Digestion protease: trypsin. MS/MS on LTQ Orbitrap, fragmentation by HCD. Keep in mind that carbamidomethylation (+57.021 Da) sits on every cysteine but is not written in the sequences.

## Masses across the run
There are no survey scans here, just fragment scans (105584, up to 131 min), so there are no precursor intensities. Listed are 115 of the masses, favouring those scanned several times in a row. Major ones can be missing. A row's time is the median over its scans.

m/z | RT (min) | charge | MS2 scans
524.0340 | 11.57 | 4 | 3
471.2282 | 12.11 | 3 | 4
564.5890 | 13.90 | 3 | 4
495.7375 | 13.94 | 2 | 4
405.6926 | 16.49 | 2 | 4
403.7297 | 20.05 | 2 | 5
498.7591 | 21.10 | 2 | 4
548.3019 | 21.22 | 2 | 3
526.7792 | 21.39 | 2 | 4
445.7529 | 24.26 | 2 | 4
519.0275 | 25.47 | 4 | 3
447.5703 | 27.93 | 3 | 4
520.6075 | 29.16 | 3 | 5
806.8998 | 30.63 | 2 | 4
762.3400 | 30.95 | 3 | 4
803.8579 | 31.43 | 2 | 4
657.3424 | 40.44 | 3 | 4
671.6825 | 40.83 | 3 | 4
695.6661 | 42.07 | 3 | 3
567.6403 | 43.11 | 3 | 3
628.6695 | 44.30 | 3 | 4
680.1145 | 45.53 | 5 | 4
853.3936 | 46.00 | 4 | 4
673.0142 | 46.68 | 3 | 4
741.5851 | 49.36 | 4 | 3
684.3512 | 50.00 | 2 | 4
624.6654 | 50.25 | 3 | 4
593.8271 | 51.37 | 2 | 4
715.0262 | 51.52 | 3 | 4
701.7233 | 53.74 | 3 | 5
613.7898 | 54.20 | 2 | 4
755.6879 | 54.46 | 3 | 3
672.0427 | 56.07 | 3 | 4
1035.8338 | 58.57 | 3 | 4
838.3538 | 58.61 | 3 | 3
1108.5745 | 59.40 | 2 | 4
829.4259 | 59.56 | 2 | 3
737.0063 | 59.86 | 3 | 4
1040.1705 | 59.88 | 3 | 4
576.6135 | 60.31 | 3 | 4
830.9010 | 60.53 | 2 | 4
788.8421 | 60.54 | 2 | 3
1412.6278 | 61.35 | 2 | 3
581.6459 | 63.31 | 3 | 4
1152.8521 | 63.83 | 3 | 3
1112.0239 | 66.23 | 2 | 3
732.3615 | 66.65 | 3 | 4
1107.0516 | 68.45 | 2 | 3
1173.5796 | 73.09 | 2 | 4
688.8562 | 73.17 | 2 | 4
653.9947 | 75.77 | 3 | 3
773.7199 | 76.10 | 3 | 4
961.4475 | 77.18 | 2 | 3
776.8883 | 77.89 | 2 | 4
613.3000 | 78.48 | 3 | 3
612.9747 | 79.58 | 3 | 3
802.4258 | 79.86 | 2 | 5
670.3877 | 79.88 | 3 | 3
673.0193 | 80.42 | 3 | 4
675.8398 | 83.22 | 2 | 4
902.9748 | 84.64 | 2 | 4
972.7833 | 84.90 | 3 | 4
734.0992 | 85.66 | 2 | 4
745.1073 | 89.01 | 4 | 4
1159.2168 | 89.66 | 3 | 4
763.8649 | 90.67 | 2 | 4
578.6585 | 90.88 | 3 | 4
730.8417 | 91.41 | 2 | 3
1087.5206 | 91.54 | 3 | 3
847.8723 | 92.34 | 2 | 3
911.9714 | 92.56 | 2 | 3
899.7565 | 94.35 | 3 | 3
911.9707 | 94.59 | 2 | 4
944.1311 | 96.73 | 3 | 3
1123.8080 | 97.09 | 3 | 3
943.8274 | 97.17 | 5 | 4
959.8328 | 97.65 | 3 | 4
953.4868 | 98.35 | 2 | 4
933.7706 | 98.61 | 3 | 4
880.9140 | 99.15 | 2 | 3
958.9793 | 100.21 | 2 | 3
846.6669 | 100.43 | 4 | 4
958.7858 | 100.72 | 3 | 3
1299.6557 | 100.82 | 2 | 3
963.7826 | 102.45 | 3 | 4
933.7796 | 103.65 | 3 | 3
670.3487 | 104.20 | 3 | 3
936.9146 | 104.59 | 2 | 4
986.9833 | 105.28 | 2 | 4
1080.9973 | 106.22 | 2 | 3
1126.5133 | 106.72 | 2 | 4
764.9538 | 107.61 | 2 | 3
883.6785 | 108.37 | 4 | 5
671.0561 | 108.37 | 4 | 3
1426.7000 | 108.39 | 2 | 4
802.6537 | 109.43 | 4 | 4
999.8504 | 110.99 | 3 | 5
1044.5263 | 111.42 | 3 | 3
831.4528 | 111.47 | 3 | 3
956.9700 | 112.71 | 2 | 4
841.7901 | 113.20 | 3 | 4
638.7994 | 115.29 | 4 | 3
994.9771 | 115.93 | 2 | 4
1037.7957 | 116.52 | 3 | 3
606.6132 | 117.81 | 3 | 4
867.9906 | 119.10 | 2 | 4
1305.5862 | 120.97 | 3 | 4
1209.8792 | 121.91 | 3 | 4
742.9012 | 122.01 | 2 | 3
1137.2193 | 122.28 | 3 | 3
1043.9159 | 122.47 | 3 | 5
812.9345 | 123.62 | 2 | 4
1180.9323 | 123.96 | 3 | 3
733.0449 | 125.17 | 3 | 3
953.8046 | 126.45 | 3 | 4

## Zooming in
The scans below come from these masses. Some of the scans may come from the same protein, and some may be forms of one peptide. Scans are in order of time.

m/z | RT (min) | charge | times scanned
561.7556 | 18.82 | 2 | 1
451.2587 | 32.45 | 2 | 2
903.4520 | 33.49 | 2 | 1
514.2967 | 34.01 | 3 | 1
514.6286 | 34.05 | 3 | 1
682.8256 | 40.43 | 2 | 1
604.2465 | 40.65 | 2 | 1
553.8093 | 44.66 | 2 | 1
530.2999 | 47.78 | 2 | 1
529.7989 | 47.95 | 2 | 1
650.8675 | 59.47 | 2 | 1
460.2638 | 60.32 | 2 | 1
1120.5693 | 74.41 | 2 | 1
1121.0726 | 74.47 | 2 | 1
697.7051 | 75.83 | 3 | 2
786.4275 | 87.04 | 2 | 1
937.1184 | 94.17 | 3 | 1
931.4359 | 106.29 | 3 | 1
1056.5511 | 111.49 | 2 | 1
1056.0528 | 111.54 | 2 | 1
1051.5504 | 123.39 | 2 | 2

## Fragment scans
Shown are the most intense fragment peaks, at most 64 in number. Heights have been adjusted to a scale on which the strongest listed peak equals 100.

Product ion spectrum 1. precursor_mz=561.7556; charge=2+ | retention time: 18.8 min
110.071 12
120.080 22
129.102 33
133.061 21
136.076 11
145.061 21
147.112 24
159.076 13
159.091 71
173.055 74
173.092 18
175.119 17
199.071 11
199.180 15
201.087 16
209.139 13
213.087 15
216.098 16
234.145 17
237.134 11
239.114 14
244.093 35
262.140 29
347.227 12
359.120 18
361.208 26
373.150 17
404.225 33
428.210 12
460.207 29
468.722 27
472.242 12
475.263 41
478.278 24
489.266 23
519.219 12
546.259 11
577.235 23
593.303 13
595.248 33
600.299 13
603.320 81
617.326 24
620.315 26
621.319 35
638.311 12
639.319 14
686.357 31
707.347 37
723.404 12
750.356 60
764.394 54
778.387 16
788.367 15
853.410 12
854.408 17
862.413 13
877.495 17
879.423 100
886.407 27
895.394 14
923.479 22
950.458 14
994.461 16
Ranking:
  DAWM[Oxidation]QAGTAR, probability 85%
Interpreted peaks: [(175.12, "y1 +R"), (404.23, "y4 +GTA"), (475.26, "y5 +A"), (603.32, "y6 +Q"), (750.36, "y7 +M[Oxidation]"), (468.72, "y8++ +W"), (373.15, "b3 +DAW"), (686.36, "y7-CH4SO"), (460.21, "y8-NH3++"), (159.08, "a2"), (159.09, "W immonium")]

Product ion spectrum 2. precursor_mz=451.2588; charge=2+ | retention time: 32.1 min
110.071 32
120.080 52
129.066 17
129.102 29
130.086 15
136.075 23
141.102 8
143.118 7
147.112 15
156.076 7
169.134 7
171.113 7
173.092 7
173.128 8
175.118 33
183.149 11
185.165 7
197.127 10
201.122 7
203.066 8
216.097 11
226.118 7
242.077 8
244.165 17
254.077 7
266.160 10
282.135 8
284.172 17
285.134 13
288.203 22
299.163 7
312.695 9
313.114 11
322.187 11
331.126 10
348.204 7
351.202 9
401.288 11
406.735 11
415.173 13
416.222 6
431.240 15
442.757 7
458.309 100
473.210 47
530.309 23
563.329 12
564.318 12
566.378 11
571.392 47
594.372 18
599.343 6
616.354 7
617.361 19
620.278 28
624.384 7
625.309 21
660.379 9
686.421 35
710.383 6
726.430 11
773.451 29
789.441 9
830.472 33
Ranking:
  AGSDLGLIR, probability 50%
  AGSDLGIIR, probability 50%
Mass alone cannot separate the I and L versions.
Interpreted peaks under the best match: [(175.12, "y1 +R"), (288.20, "y2 +I"), (401.29, "y3 +L"), (458.31, "y4 +G"), (571.39, "y5 +L"), (686.42, "y6 +D"), (773.45, "y7 +S"), (830.47, "y8 +G"), (129.07, "b2 +AG"), (216.10, "b3 +S"), (331.13, "b4 +D"), (406.74, "y8-H2O++"), (313.11, "b4-H2O")]

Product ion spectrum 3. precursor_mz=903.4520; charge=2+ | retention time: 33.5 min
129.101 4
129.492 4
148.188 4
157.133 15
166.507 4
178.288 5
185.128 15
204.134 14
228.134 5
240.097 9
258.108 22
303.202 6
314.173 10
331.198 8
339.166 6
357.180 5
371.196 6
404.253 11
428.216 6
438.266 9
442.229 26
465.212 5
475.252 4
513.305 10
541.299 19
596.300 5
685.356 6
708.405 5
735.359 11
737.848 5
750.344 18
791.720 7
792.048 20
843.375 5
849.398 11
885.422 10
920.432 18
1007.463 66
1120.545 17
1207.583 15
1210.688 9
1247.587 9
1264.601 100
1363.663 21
Ranking:
  AIEQVGSISANSDETVGK isolated at M+1, probability 99%
Interpreted peaks: [(204.13, "y2 +GK"), (303.20, "y3 +V"), (404.25, "y4 +T"), (735.36, "y7 +SDE"), (849.40, "y8 +N"), (920.43, "y9 +A"), (1007.46, "y10 +S"), (1120.55, "y11 +I"), (1207.58, "y12 +S"), (1264.60, "y13 +G"), (1363.66, "y14 +V"), (185.13, "b2 +AI"), (314.17, "b3 +E"), (442.23, "b4 +Q"), (541.30, "b5 +V"), (685.36, "b7 +GS"), (129.10, "y1-H2O"), (1247.59, "y13-NH3"), (737.85, "y15-NH3++"), (157.13, "a2"), (513.31, "a5"), (228.13, "internal QV"), (240.10, "internal EQ-H2O"), (258.11, "internal EQ"), (339.17, "internal EQV-H2O"), (357.18, "internal EQV")]

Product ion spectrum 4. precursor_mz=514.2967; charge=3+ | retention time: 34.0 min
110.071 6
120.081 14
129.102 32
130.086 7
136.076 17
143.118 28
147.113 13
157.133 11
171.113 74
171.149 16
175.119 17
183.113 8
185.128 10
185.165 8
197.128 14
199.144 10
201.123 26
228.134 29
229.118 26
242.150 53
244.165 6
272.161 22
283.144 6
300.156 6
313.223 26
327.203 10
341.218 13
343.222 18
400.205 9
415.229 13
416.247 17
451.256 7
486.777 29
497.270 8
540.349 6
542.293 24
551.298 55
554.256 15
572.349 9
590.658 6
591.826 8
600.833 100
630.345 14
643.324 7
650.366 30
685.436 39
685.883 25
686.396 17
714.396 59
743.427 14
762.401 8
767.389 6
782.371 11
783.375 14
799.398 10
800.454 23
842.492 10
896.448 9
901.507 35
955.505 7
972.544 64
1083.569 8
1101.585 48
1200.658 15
Ranking:
  LGAVVEATDLRPTAK, probability 99%
Interpreted peaks: [(147.11, "y1 +K"), (416.25, "y4 +PTA"), (572.35, "y5 +R"), (685.44, "y6 +L"), (343.22, "y6++"), (800.45, "y7 +D"), (901.51, "y8 +T"), (451.26, "y8++"), (972.54, "y9 +A"), (486.78, "y9++"), (1101.59, "y10 +E"), (551.30, "y10++"), (1200.66, "y11 +V"), (600.83, "y11++"), (650.37, "y12++ +V"), (685.88, "y13++ +A"), (714.40, "y14++ +G"), (171.11, "b2 +LG"), (242.15, "b3 +A"), (341.22, "b4 +V"), (129.10, "y1-H2O"), (130.09, "y1-NH3"), (201.12, "y2-NH3"), (1083.57, "y10-H2O"), (542.29, "y10-H2O++"), (591.83, "y11-H2O++"), (143.12, "a2"), (313.22, "a4"), (171.15, "internal VV-CO"), (199.14, "internal VV"), (228.13, "internal GAV"), (229.12, "internal VE"), (300.16, "internal VEA"), (327.20, "internal GAVV")]

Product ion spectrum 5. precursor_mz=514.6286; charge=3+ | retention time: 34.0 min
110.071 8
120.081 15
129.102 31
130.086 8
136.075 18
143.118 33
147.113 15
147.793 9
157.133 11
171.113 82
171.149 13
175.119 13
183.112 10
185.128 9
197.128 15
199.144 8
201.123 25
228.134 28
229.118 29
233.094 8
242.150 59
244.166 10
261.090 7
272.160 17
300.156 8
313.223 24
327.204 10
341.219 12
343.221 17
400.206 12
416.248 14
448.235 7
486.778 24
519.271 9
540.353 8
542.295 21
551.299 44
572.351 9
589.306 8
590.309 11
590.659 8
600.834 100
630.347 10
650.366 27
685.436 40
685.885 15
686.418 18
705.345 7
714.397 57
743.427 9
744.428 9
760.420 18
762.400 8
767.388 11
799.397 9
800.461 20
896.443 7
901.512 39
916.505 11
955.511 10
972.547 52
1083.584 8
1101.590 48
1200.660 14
Ranking:
  LGAVVEATDLRPTAK isolated at M+1, probability 99%
Interpreted peaks: [(147.11, "y1 +K"), (416.25, "y4 +PTA"), (572.35, "y5 +R"), (685.44, "y6 +L"), (343.22, "y6++"), (800.46, "y7 +D"), (901.51, "y8 +T"), (972.55, "y9 +A"), (486.78, "y9++"), (1101.59, "y10 +E"), (551.30, "y10++"), (1200.66, "y11 +V"), (600.83, "y11++"), (650.37, "y12++ +V"), (685.89, "y13++ +A"), (714.40, "y14++ +G"), (171.11, "b2 +LG"), (242.15, "b3 +A"), (341.22, "b4 +V"), (129.10, "y1-H2O"), (130.09, "y1-NH3"), (201.12, "y2-NH3"), (1083.58, "y10-H2O"), (542.30, "y10-H2O++"), (143.12, "a2"), (313.22, "a4"), (171.15, "internal VV-CO"), (199.14, "internal VV"), (228.13, "internal GAV"), (229.12, "internal VE"), (300.16, "internal VEA"), (327.20, "internal GAVV")]

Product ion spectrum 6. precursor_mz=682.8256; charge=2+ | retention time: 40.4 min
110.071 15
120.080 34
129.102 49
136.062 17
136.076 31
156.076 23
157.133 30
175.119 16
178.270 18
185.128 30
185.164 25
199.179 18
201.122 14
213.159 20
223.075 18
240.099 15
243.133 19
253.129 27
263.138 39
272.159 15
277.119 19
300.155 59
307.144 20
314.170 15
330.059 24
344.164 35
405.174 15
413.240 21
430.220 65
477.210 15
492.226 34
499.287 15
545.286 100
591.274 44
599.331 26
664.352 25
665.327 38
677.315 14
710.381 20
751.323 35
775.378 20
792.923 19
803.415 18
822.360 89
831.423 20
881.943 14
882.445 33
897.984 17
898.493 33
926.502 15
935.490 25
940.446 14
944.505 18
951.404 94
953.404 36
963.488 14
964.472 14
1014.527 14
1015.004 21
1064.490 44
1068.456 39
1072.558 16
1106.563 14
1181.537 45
Ranking:
  ADILEACVNACK isolated at M+1, probability 99%
Interpreted peaks: [(307.14, "y2 +CK"), (492.23, "y4 +NA"), (751.32, "y6 +CV"), (822.36, "y7 +A"), (951.40, "y8 +E"), (1064.49, "y9 +L"), (300.16, "b3 +ADI"), (413.24, "b4 +L"), (129.10, "y1-H2O"), (272.16, "a3"), (314.17, "internal LEA")]

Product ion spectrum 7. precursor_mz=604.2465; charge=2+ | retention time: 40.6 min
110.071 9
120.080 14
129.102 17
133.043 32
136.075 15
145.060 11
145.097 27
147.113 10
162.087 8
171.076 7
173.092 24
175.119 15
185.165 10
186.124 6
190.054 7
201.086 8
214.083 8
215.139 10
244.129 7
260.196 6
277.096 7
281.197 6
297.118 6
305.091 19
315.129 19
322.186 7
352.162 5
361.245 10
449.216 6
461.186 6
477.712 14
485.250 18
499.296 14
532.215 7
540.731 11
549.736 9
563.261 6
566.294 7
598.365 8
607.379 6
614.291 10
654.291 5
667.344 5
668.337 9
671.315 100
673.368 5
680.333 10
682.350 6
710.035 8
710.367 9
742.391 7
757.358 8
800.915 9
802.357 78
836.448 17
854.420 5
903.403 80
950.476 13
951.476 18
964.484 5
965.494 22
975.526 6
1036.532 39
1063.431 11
Ranking:
  SGCTMGEYFR, probability 99%
Interpreted peaks: [(175.12, "y1 +R"), (322.19, "y2 +F"), (485.25, "y3 +Y"), (614.29, "y4 +E"), (671.32, "y5 +G"), (802.36, "y6 +M"), (903.40, "y7 +T"), (1063.43, "y8 +C"), (532.22, "y8++"), (145.06, "b2 +SG"), (305.09, "b3 +C"), (654.29, "y5-NH3"), (277.10, "a3"), (120.08, "F immonium"), (133.04, "C(cam) immonium"), (136.08, "Y immonium")]

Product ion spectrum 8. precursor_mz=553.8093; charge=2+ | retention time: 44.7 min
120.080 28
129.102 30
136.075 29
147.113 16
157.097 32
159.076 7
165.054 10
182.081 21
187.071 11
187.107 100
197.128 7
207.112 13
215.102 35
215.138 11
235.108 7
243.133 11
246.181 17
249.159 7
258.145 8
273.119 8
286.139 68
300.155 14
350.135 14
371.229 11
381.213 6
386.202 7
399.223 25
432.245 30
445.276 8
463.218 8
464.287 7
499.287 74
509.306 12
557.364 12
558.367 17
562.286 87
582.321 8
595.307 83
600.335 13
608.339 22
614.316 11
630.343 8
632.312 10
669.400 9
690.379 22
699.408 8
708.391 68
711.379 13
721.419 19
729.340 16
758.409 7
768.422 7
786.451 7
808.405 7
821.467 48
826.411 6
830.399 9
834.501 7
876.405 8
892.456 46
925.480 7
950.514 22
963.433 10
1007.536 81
Ranking:
  VGELIYGEVK, probability 99%
Interpreted peaks: [(147.11, "y1 +K"), (246.18, "y2 +V"), (432.25, "y4 +GE"), (595.31, "y5 +Y"), (708.39, "y6 +I"), (950.51, "y8 +EL"), (1007.54, "y9 +G"), (157.10, "b2 +VG"), (286.14, "b3 +E"), (399.22, "b4 +L"), (690.38, "y6-H2O"), (381.21, "b4-H2O"), (129.10, "a2"), (258.15, "a3"), (371.23, "a4"), (159.08, "internal GE-CO"), (187.07, "internal GE"), (215.14, "internal EL-CO"), (243.13, "internal EL"), (300.16, "internal GEL"), (350.14, "internal YGE"), (463.22, "internal IYGE"), (136.08, "Y immonium")]
Probable co-eluting peptide: LKGEATVSFDDPPSAK, charge 3, m/z 554.62; its peaks: b5 499.29, b6 600.34, y6 614.32, y7 729.34, y8 876.41, y9 963.43

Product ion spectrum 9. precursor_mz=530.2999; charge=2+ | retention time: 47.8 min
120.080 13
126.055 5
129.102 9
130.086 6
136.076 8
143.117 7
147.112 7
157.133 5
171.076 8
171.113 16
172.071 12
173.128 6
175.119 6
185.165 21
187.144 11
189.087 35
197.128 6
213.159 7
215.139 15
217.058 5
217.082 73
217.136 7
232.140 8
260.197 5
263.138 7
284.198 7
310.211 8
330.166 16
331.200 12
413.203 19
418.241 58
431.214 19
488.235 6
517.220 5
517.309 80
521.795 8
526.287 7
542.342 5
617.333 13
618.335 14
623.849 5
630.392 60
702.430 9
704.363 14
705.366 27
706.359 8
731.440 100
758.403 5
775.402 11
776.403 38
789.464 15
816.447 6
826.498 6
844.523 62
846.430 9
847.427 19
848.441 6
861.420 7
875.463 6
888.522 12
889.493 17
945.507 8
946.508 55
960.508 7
Ranking:
  IGLASPEMIK isolated at M+1, probability 90%
Interpreted peaks: [(147.11, "y1 +K"), (260.20, "y2 +I"), (617.33, "y5 +PEM"), (704.36, "y6 +S"), (775.40, "y7 +A"), (945.51, "y9 +GL"), (171.11, "b2 +IG"), (284.20, "b3 +L"), (129.10, "y1-H2O"), (130.09, "y1-NH3"), (143.12, "a2"), (618.34, "y5 iso1"), (705.37, "y6 iso1"), (776.40, "y7 iso1"), (946.51, "y9 iso1")]

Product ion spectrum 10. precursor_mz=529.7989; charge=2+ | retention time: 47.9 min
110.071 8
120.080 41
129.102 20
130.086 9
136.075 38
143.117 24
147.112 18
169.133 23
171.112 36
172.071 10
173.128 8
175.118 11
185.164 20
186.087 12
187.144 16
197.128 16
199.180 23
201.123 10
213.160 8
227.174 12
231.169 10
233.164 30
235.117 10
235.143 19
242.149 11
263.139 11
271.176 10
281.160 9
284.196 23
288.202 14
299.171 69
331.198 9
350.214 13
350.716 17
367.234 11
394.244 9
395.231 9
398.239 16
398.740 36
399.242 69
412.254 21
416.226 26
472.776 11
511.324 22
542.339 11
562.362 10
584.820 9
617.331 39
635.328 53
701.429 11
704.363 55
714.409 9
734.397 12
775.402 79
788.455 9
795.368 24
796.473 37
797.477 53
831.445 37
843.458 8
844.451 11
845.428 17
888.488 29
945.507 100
Ranking:
  IGLASPEMIK, probability 99%
Interpreted peaks: [(147.11, "y1 +K"), (617.33, "y5"), (704.36, "y6 +S"), (775.40, "y7 +A"), (888.49, "y8 +L"), (945.51, "y9 +G"), (171.11, "b2 +IG"), (284.20, "b3 +L"), (129.10, "y1-H2O"), (130.09, "y1-NH3"), (143.12, "a2"), (242.15, "internal GLA")]

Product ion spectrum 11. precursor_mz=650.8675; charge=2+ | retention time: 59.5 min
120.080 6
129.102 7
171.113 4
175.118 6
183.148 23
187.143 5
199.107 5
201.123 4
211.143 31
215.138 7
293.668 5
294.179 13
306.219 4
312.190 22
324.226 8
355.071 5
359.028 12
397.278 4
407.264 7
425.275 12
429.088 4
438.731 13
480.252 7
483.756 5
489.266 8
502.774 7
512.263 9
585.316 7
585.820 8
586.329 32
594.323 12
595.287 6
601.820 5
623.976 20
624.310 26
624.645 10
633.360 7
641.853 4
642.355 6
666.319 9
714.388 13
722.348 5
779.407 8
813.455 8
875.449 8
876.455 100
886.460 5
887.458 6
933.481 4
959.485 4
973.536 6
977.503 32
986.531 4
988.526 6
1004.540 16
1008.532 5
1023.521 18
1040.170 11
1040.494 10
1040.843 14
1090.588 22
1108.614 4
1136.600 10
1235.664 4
Ranking:
  LPLTPLAEQYR, probability 99%
Interpreted peaks: [(175.12, "y1 +R"), (595.29, "y4 +EQY"), (666.32, "y5 +A"), (779.41, "y6 +L"), (876.46, "y7 +P"), (438.73, "y7++"), (977.50, "y8 +T"), (1090.59, "y9 +L"), (594.32, "y10++ +P"), (211.14, "b2 +LP"), (324.23, "b3 +L"), (425.28, "b4 +T"), (959.49, "y8-H2O"), (480.25, "y8-H2O++"), (585.32, "y10-H2O++"), (306.22, "b3-H2O"), (407.26, "b4-H2O"), (183.15, "a2"), (397.28, "a4"), (642.36, "precursor-NH3++"), (171.11, "internal TP-CO"), (187.14, "internal LT-CO"), (199.11, "internal TP"), (215.14, "internal LT"), (294.18, "internal PLT-H2O"), (312.19, "internal PLT"), (585.82, "y10-H2O++ iso1")]

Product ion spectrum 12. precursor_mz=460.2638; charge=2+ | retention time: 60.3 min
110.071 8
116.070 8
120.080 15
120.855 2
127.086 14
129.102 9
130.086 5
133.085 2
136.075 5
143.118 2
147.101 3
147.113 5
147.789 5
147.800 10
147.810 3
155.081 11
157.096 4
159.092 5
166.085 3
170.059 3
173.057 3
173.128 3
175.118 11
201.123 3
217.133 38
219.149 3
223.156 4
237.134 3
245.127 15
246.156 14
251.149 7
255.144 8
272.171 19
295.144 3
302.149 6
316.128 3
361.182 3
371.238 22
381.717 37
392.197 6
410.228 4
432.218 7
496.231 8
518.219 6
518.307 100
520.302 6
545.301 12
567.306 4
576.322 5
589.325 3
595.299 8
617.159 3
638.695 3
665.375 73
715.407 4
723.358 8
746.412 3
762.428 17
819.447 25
Ranking:
  VGPFFVPR isolated at M+1, probability 99%
Interpreted peaks: [(175.12, "y1 +R"), (272.17, "y2 +P"), (371.24, "y3 +V"), (518.31, "y4 +F"), (665.38, "y5 +F"), (762.43, "y6 +P"), (381.72, "y6++"), (819.45, "y7 +G"), (410.23, "y7++"), (157.10, "b2 +VG"), (255.14, "y2-NH3"), (129.10, "a2"), (127.09, "internal GP-CO"), (155.08, "internal GP"), (217.13, "internal PF-CO"), (245.13, "internal PF"), (295.14, "internal FF"), (302.15, "internal GPF"), (392.20, "internal PFF"), (120.08, "F immonium")]

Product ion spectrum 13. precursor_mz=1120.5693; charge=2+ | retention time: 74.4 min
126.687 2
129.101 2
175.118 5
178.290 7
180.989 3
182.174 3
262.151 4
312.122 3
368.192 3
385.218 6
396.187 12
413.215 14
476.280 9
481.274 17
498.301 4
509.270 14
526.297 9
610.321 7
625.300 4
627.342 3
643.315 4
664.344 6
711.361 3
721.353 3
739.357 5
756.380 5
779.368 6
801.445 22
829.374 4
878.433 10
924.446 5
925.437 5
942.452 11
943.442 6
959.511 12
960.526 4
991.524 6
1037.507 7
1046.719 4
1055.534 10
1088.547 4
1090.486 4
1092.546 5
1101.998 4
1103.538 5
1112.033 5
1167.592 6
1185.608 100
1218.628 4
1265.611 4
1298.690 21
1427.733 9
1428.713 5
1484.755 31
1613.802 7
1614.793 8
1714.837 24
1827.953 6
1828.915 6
Ranking:
  GAGNIITEGEIPEGTPEVTISR, probability 99%
Interpreted peaks: [(175.12, "y1 +R"), (262.15, "y2 +S"), (476.28, "y4 +TI"), (801.45, "y7 +PEV"), (959.51, "y9 +GT"), (1088.55, "y10 +E"), (1185.61, "y11 +P"), (1298.69, "y12 +I"), (1427.73, "y13 +E"), (1484.76, "y14 +G"), (1613.80, "y15 +E"), (1714.84, "y16 +T"), (413.22, "b5"), (526.30, "b6 +I"), (627.34, "b7 +T"), (756.38, "b8 +E"), (942.45, "b10 +GE"), (1055.53, "b11 +I"), (1167.59, "y11-H2O"), (396.19, "b5-NH3"), (509.27, "b6-NH3"), (610.32, "b7-NH3"), (739.36, "b8-NH3"), (924.45, "b10-H2O"), (385.22, "a5"), (498.30, "a6"), (1614.79, "y15 iso1")]

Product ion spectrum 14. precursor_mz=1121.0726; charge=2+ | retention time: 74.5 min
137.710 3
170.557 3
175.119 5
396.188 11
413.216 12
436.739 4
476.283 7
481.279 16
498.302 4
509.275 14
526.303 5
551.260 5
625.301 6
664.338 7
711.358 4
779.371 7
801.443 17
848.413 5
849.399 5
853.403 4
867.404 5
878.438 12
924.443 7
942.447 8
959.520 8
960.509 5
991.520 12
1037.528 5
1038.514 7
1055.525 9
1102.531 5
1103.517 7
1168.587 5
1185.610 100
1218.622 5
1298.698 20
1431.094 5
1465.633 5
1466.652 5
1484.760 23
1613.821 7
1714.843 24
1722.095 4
Ranking:
  GAGNIITEGEIPEGTPEVTISR isolated at M+1, probability 90%
Interpreted peaks: [(175.12, "y1 +R"), (476.28, "y4 +TIS"), (801.44, "y7 +PEV"), (959.52, "y9 +GT"), (1185.61, "y11 +PE"), (1298.70, "y12 +I"), (1484.76, "y14 +GE"), (1613.82, "y15 +E"), (1714.84, "y16 +T"), (413.22, "b5"), (526.30, "b6 +I"), (942.45, "b10"), (1055.53, "b11 +I"), (1168.59, "y11-NH3"), (849.40, "y16-NH3++"), (396.19, "b5-NH3"), (509.28, "b6-NH3"), (924.44, "b10-H2O"), (1037.53, "b11-H2O"), (1038.51, "b11-NH3"), (498.30, "a6")]

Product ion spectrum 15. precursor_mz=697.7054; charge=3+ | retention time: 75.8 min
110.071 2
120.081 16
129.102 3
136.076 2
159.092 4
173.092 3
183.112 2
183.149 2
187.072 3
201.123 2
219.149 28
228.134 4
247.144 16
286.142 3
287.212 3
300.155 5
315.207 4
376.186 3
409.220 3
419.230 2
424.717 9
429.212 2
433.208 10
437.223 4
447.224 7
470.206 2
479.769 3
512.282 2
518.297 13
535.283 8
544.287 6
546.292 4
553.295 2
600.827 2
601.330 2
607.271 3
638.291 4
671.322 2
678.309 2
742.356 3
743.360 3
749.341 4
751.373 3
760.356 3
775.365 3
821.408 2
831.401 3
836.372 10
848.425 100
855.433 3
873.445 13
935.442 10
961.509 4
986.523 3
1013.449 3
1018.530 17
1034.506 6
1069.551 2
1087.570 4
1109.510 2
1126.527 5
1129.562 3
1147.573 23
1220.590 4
Ranking:
  EAGVFHHLITLPTYHTAAL, probability 85%
Interpreted peaks: [(512.28, "y5"), (873.45, "y8 +PTY"), (437.22, "y8++"), (986.52, "y9 +L"), (1087.57, "y10 +T"), (544.29, "y10++"), (600.83, "y11++ +I"), (553.30, "b10++"), (855.43, "y8-H2O"), (1069.55, "y10-H2O"), (535.28, "y10-H2O++"), (760.36, "b7-H2O"), (173.09, "a2"), (110.07, "H immonium"), (120.08, "F immonium"), (136.08, "Y immonium"), (601.33, "y11++ iso1")]

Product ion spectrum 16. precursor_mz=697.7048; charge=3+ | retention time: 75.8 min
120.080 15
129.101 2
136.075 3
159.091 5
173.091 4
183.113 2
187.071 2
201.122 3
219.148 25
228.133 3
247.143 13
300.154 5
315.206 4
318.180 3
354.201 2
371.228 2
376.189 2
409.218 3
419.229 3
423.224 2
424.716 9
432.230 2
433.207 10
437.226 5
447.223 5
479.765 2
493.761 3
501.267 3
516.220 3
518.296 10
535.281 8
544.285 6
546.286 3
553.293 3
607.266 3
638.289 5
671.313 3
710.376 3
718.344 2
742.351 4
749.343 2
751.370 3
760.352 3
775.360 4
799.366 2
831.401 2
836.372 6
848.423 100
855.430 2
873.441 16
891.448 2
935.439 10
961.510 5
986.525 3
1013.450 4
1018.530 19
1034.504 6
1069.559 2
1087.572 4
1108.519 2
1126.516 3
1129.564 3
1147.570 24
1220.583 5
The same precursor as scan 15 and at about the same time. The peaks in common include scan 15's b10++, y8, y8++, y9, y10 and y10++.
Ranking:
  EAGVFHHLITLPTYHTAAL, probability 60%
Interpreted peaks: [(873.44, "y8"), (437.23, "y8++"), (986.53, "y9 +L"), (493.76, "y9++"), (1087.57, "y10 +T"), (544.29, "y10++"), (891.45, "b8"), (553.29, "b10++ +IT"), (855.43, "y8-H2O"), (1069.56, "y10-H2O"), (535.28, "y10-H2O++"), (760.35, "b7-H2O"), (173.09, "a2"), (120.08, "F immonium"), (136.08, "Y immonium")]

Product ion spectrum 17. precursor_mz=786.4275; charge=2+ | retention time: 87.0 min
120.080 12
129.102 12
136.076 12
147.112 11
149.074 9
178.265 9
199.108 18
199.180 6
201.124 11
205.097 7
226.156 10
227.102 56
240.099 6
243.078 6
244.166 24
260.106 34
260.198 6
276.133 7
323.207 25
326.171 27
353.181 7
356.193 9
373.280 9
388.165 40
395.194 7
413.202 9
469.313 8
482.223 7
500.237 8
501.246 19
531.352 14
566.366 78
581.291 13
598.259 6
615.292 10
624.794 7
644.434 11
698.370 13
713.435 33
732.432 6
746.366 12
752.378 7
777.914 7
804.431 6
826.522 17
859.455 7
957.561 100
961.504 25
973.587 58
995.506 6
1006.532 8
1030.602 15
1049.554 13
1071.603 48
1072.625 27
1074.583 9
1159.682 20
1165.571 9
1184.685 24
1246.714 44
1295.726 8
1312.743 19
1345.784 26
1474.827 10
Ranking:
  MQQLNPSEISALIK, probability 99%
Interpreted peaks: [(147.11, "y1 +K"), (260.20, "y2 +I"), (373.28, "y3 +L"), (531.35, "y5 +SA"), (644.43, "y6 +I"), (957.56, "y9 +PSE"), (1071.60, "y10 +N"), (1184.69, "y11 +L"), (1312.74, "y12 +Q"), (260.11, "b2 +MQ"), (388.17, "b3 +Q"), (501.25, "b4 +L"), (615.29, "b5 +N"), (129.10, "y1-H2O"), (1295.73, "y12-NH3"), (243.08, "b2-NH3"), (598.26, "b5-NH3"), (777.91, "precursor-NH3++"), (356.19, "internal QLN")]

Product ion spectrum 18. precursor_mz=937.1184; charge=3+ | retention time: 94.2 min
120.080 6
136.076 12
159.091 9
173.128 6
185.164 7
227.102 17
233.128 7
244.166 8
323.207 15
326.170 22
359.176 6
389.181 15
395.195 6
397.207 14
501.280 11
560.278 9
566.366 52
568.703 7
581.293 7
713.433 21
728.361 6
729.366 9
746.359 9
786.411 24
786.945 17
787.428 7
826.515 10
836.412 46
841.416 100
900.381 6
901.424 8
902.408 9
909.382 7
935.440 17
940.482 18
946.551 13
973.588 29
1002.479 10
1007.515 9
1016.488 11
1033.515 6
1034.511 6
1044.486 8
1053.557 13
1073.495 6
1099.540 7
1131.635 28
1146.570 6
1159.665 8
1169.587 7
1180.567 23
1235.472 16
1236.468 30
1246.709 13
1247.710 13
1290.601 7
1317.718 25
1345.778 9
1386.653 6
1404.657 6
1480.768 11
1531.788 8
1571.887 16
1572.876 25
Ranking:
  NMITGAAQM[Oxidation]DGAILVCAATDGPMPQTR isolated at M+3, probability 65%
Interpreted peaks: [(501.28, "y4"), (729.37, "y6 +PM"), (901.42, "y8 +DG"), (1002.48, "y9 +T"), (1073.50, "y10 +A"), (359.18, "b3 +NMI"), (1290.60, "b13"), (1386.65, "b14-NH3")]

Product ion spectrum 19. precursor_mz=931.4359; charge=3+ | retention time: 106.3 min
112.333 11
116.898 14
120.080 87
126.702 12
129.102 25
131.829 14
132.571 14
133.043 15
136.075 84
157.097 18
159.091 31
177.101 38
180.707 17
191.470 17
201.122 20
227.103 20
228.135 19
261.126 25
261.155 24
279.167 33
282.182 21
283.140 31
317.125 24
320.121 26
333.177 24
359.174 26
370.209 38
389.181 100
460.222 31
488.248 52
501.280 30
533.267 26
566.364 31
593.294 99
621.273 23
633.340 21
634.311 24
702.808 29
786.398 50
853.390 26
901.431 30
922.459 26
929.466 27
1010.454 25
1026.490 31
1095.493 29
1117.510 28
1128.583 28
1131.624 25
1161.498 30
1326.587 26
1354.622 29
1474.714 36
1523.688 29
Ranking:
  NMITGAAQMDGAILVCAATDGPMPQTR isolated at M+2, probability 50%
  NMITGAAQ[Deamidated]MDGAILVCAATDGPMPQTR isolated at M+1, probability 10%
Either deamidation, or the instrument picked a heavier isotope.
Interpreted peaks under the best match: [(501.28, "y4"), (786.40, "y7 +GPM"), (901.43, "y8 +D"), (359.17, "b3 +NMI"), (460.22, "b4 +T"), (1161.50, "b12"), (133.04, "C(cam) immonium")]

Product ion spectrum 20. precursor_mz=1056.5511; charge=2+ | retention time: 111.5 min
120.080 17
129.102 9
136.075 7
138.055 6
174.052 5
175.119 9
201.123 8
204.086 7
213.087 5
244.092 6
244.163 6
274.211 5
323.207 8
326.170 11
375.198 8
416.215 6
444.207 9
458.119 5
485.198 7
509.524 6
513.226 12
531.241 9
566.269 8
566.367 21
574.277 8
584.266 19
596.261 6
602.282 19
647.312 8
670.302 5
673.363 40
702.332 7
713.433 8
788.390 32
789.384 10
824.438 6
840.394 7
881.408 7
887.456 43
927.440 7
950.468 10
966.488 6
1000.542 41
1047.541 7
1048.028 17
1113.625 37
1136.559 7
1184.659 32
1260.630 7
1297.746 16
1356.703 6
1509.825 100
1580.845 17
Ranking:
  VGTTGDAPDLALLVDGLQAER isolated at M+1, probability 99%
Interpreted peaks: [(175.12, "y1 +R"), (375.20, "y3 +AE"), (673.36, "y6 +GLQ"), (788.39, "y7 +D"), (887.46, "y8 +V"), (1000.54, "y9 +L"), (1113.63, "y10 +L"), (1184.66, "y11 +A"), (1297.75, "y12 +L"), (1509.83, "y14 +PD"), (416.22, "b5"), (531.24, "b6 +D"), (602.28, "b7 +A"), (927.44, "b10 +PDL"), (513.23, "b6-H2O"), (584.27, "b7-H2O"), (129.10, "a2"), (1047.54, "precursor-NH3++"), (213.09, "internal PD"), (244.09, "internal GDA"), (326.17, "internal PDL")]

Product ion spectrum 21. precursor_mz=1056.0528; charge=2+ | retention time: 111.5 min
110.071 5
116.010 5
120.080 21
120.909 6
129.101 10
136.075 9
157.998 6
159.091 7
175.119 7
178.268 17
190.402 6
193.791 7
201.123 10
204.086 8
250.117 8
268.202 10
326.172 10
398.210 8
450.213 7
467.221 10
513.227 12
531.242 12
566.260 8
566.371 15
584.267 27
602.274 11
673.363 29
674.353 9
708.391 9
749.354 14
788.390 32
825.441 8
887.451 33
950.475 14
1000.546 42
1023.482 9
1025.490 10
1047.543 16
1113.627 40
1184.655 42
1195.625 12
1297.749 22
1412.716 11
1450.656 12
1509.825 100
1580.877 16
Ranking:
  VGTTGDAPDLALLVDGLQAER, probability 99%
Interpreted peaks: [(175.12, "y1 +R"), (673.36, "y6"), (788.39, "y7 +D"), (887.45, "y8 +V"), (1000.55, "y9 +L"), (1113.63, "y10 +L"), (1184.66, "y11 +A"), (1297.75, "y12 +L"), (1509.83, "y14 +PD"), (1580.88, "y15 +A"), (531.24, "b6"), (602.27, "b7 +A"), (513.23, "b6-H2O"), (584.27, "b7-H2O"), (129.10, "a2"), (1047.54, "precursor-NH3++"), (326.17, "internal PDL")]

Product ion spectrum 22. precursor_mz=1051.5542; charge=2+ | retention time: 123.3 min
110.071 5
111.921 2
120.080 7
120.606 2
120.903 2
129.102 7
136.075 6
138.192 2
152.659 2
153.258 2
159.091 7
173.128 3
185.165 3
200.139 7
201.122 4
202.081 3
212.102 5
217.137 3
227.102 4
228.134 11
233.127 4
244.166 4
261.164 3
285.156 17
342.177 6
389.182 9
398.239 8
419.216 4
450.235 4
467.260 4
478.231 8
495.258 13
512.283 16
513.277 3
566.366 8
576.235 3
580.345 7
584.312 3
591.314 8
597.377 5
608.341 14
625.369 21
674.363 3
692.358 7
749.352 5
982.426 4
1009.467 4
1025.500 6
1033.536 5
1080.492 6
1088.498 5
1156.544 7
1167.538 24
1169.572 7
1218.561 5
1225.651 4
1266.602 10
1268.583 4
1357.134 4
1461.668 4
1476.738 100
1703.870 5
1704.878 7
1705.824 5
Ranking:
  GIQLNVPLVSAAMDTVTESR isolated at M+1, probability 90%
Interpreted peaks: [(591.31, "y5"), (692.36, "y6 +T"), (1009.47, "y9 +AMD"), (1080.49, "y10 +A"), (1167.54, "y11 +S"), (1266.60, "y12 +V"), (1476.74, "y14 +PL"), (625.37, "b6"), (608.34, "b6-NH3"), (597.38, "a6")]

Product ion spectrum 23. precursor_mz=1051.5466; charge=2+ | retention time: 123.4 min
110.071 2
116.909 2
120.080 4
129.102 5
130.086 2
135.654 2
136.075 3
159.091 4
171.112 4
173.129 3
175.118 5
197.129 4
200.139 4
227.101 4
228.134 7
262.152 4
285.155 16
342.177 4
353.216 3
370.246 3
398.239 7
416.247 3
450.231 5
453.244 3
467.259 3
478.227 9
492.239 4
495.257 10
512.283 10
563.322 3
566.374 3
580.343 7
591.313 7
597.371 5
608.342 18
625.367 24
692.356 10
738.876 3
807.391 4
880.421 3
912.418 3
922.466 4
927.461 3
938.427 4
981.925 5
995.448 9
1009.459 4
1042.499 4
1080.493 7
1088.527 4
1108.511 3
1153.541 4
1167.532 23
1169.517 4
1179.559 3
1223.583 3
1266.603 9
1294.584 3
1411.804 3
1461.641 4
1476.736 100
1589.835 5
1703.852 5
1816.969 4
Ranking:
  GIQLNVPLVSAAMDTVTESR isolated at M+1, probability 85%
Interpreted peaks: [(175.12, "y1 +R"), (262.15, "y2 +S"), (492.24, "y4 +TE"), (591.31, "y5 +V"), (692.36, "y6 +T"), (807.39, "y7 +D"), (938.43, "y8 +M"), (1009.46, "y9 +A"), (1080.49, "y10 +A"), (1167.53, "y11 +S"), (1266.60, "y12 +V"), (1476.74, "y14 +PL"), (738.88, "y14++"), (171.11, "b2 +GI"), (625.37, "b6"), (608.34, "b6-NH3"), (597.37, "a6"), (197.13, "internal VP"), (200.14, "internal LN-CO"), (228.13, "internal LN")]

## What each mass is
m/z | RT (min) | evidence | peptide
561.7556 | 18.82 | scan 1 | DAWM[Oxidation]QAGTAR
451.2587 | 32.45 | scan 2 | AGSDLGLIR (I or L uncertain)
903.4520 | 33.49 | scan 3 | AIEQVGSISANSDETVGK isolated at M+1
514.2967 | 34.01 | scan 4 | LGAVVEATDLRPTAK
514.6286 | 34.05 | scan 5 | LGAVVEATDLRPTAK isolated at M+1
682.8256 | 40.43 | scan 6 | ADILEACVNACK isolated at M+1
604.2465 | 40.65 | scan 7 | SGCTMGEYFR
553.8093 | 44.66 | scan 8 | VGELIYGEVK
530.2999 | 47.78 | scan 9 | IGLASPEMIK isolated at M+1
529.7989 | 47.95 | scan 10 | IGLASPEMIK
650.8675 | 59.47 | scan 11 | LPLTPLAEQYR
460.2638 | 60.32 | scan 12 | VGPFFVPR isolated at M+1
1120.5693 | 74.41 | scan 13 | GAGNIITEGEIPEGTPEVTISR
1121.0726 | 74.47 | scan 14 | GAGNIITEGEIPEGTPEVTISR isolated at M+1
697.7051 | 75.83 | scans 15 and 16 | EAGVFHHLITLPTYHTAAL
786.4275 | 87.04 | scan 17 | MQQLNPSEISALIK
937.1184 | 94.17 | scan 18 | NMITGAAQM[Oxidation]DGAILVCAATDGPMPQTR isolated at M+3 (uncertain)
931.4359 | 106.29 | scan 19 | NMITGAAQMDGAILVCAATDGPMPQTR isolated at M+2 (uncertain)
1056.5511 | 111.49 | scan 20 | VGTTGDAPDLALLVDGLQAER isolated at M+1
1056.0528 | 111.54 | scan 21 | VGTTGDAPDLALLVDGLQAER
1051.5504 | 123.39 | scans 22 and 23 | GIQLNVPLVSAAMDTVTESR isolated at M+1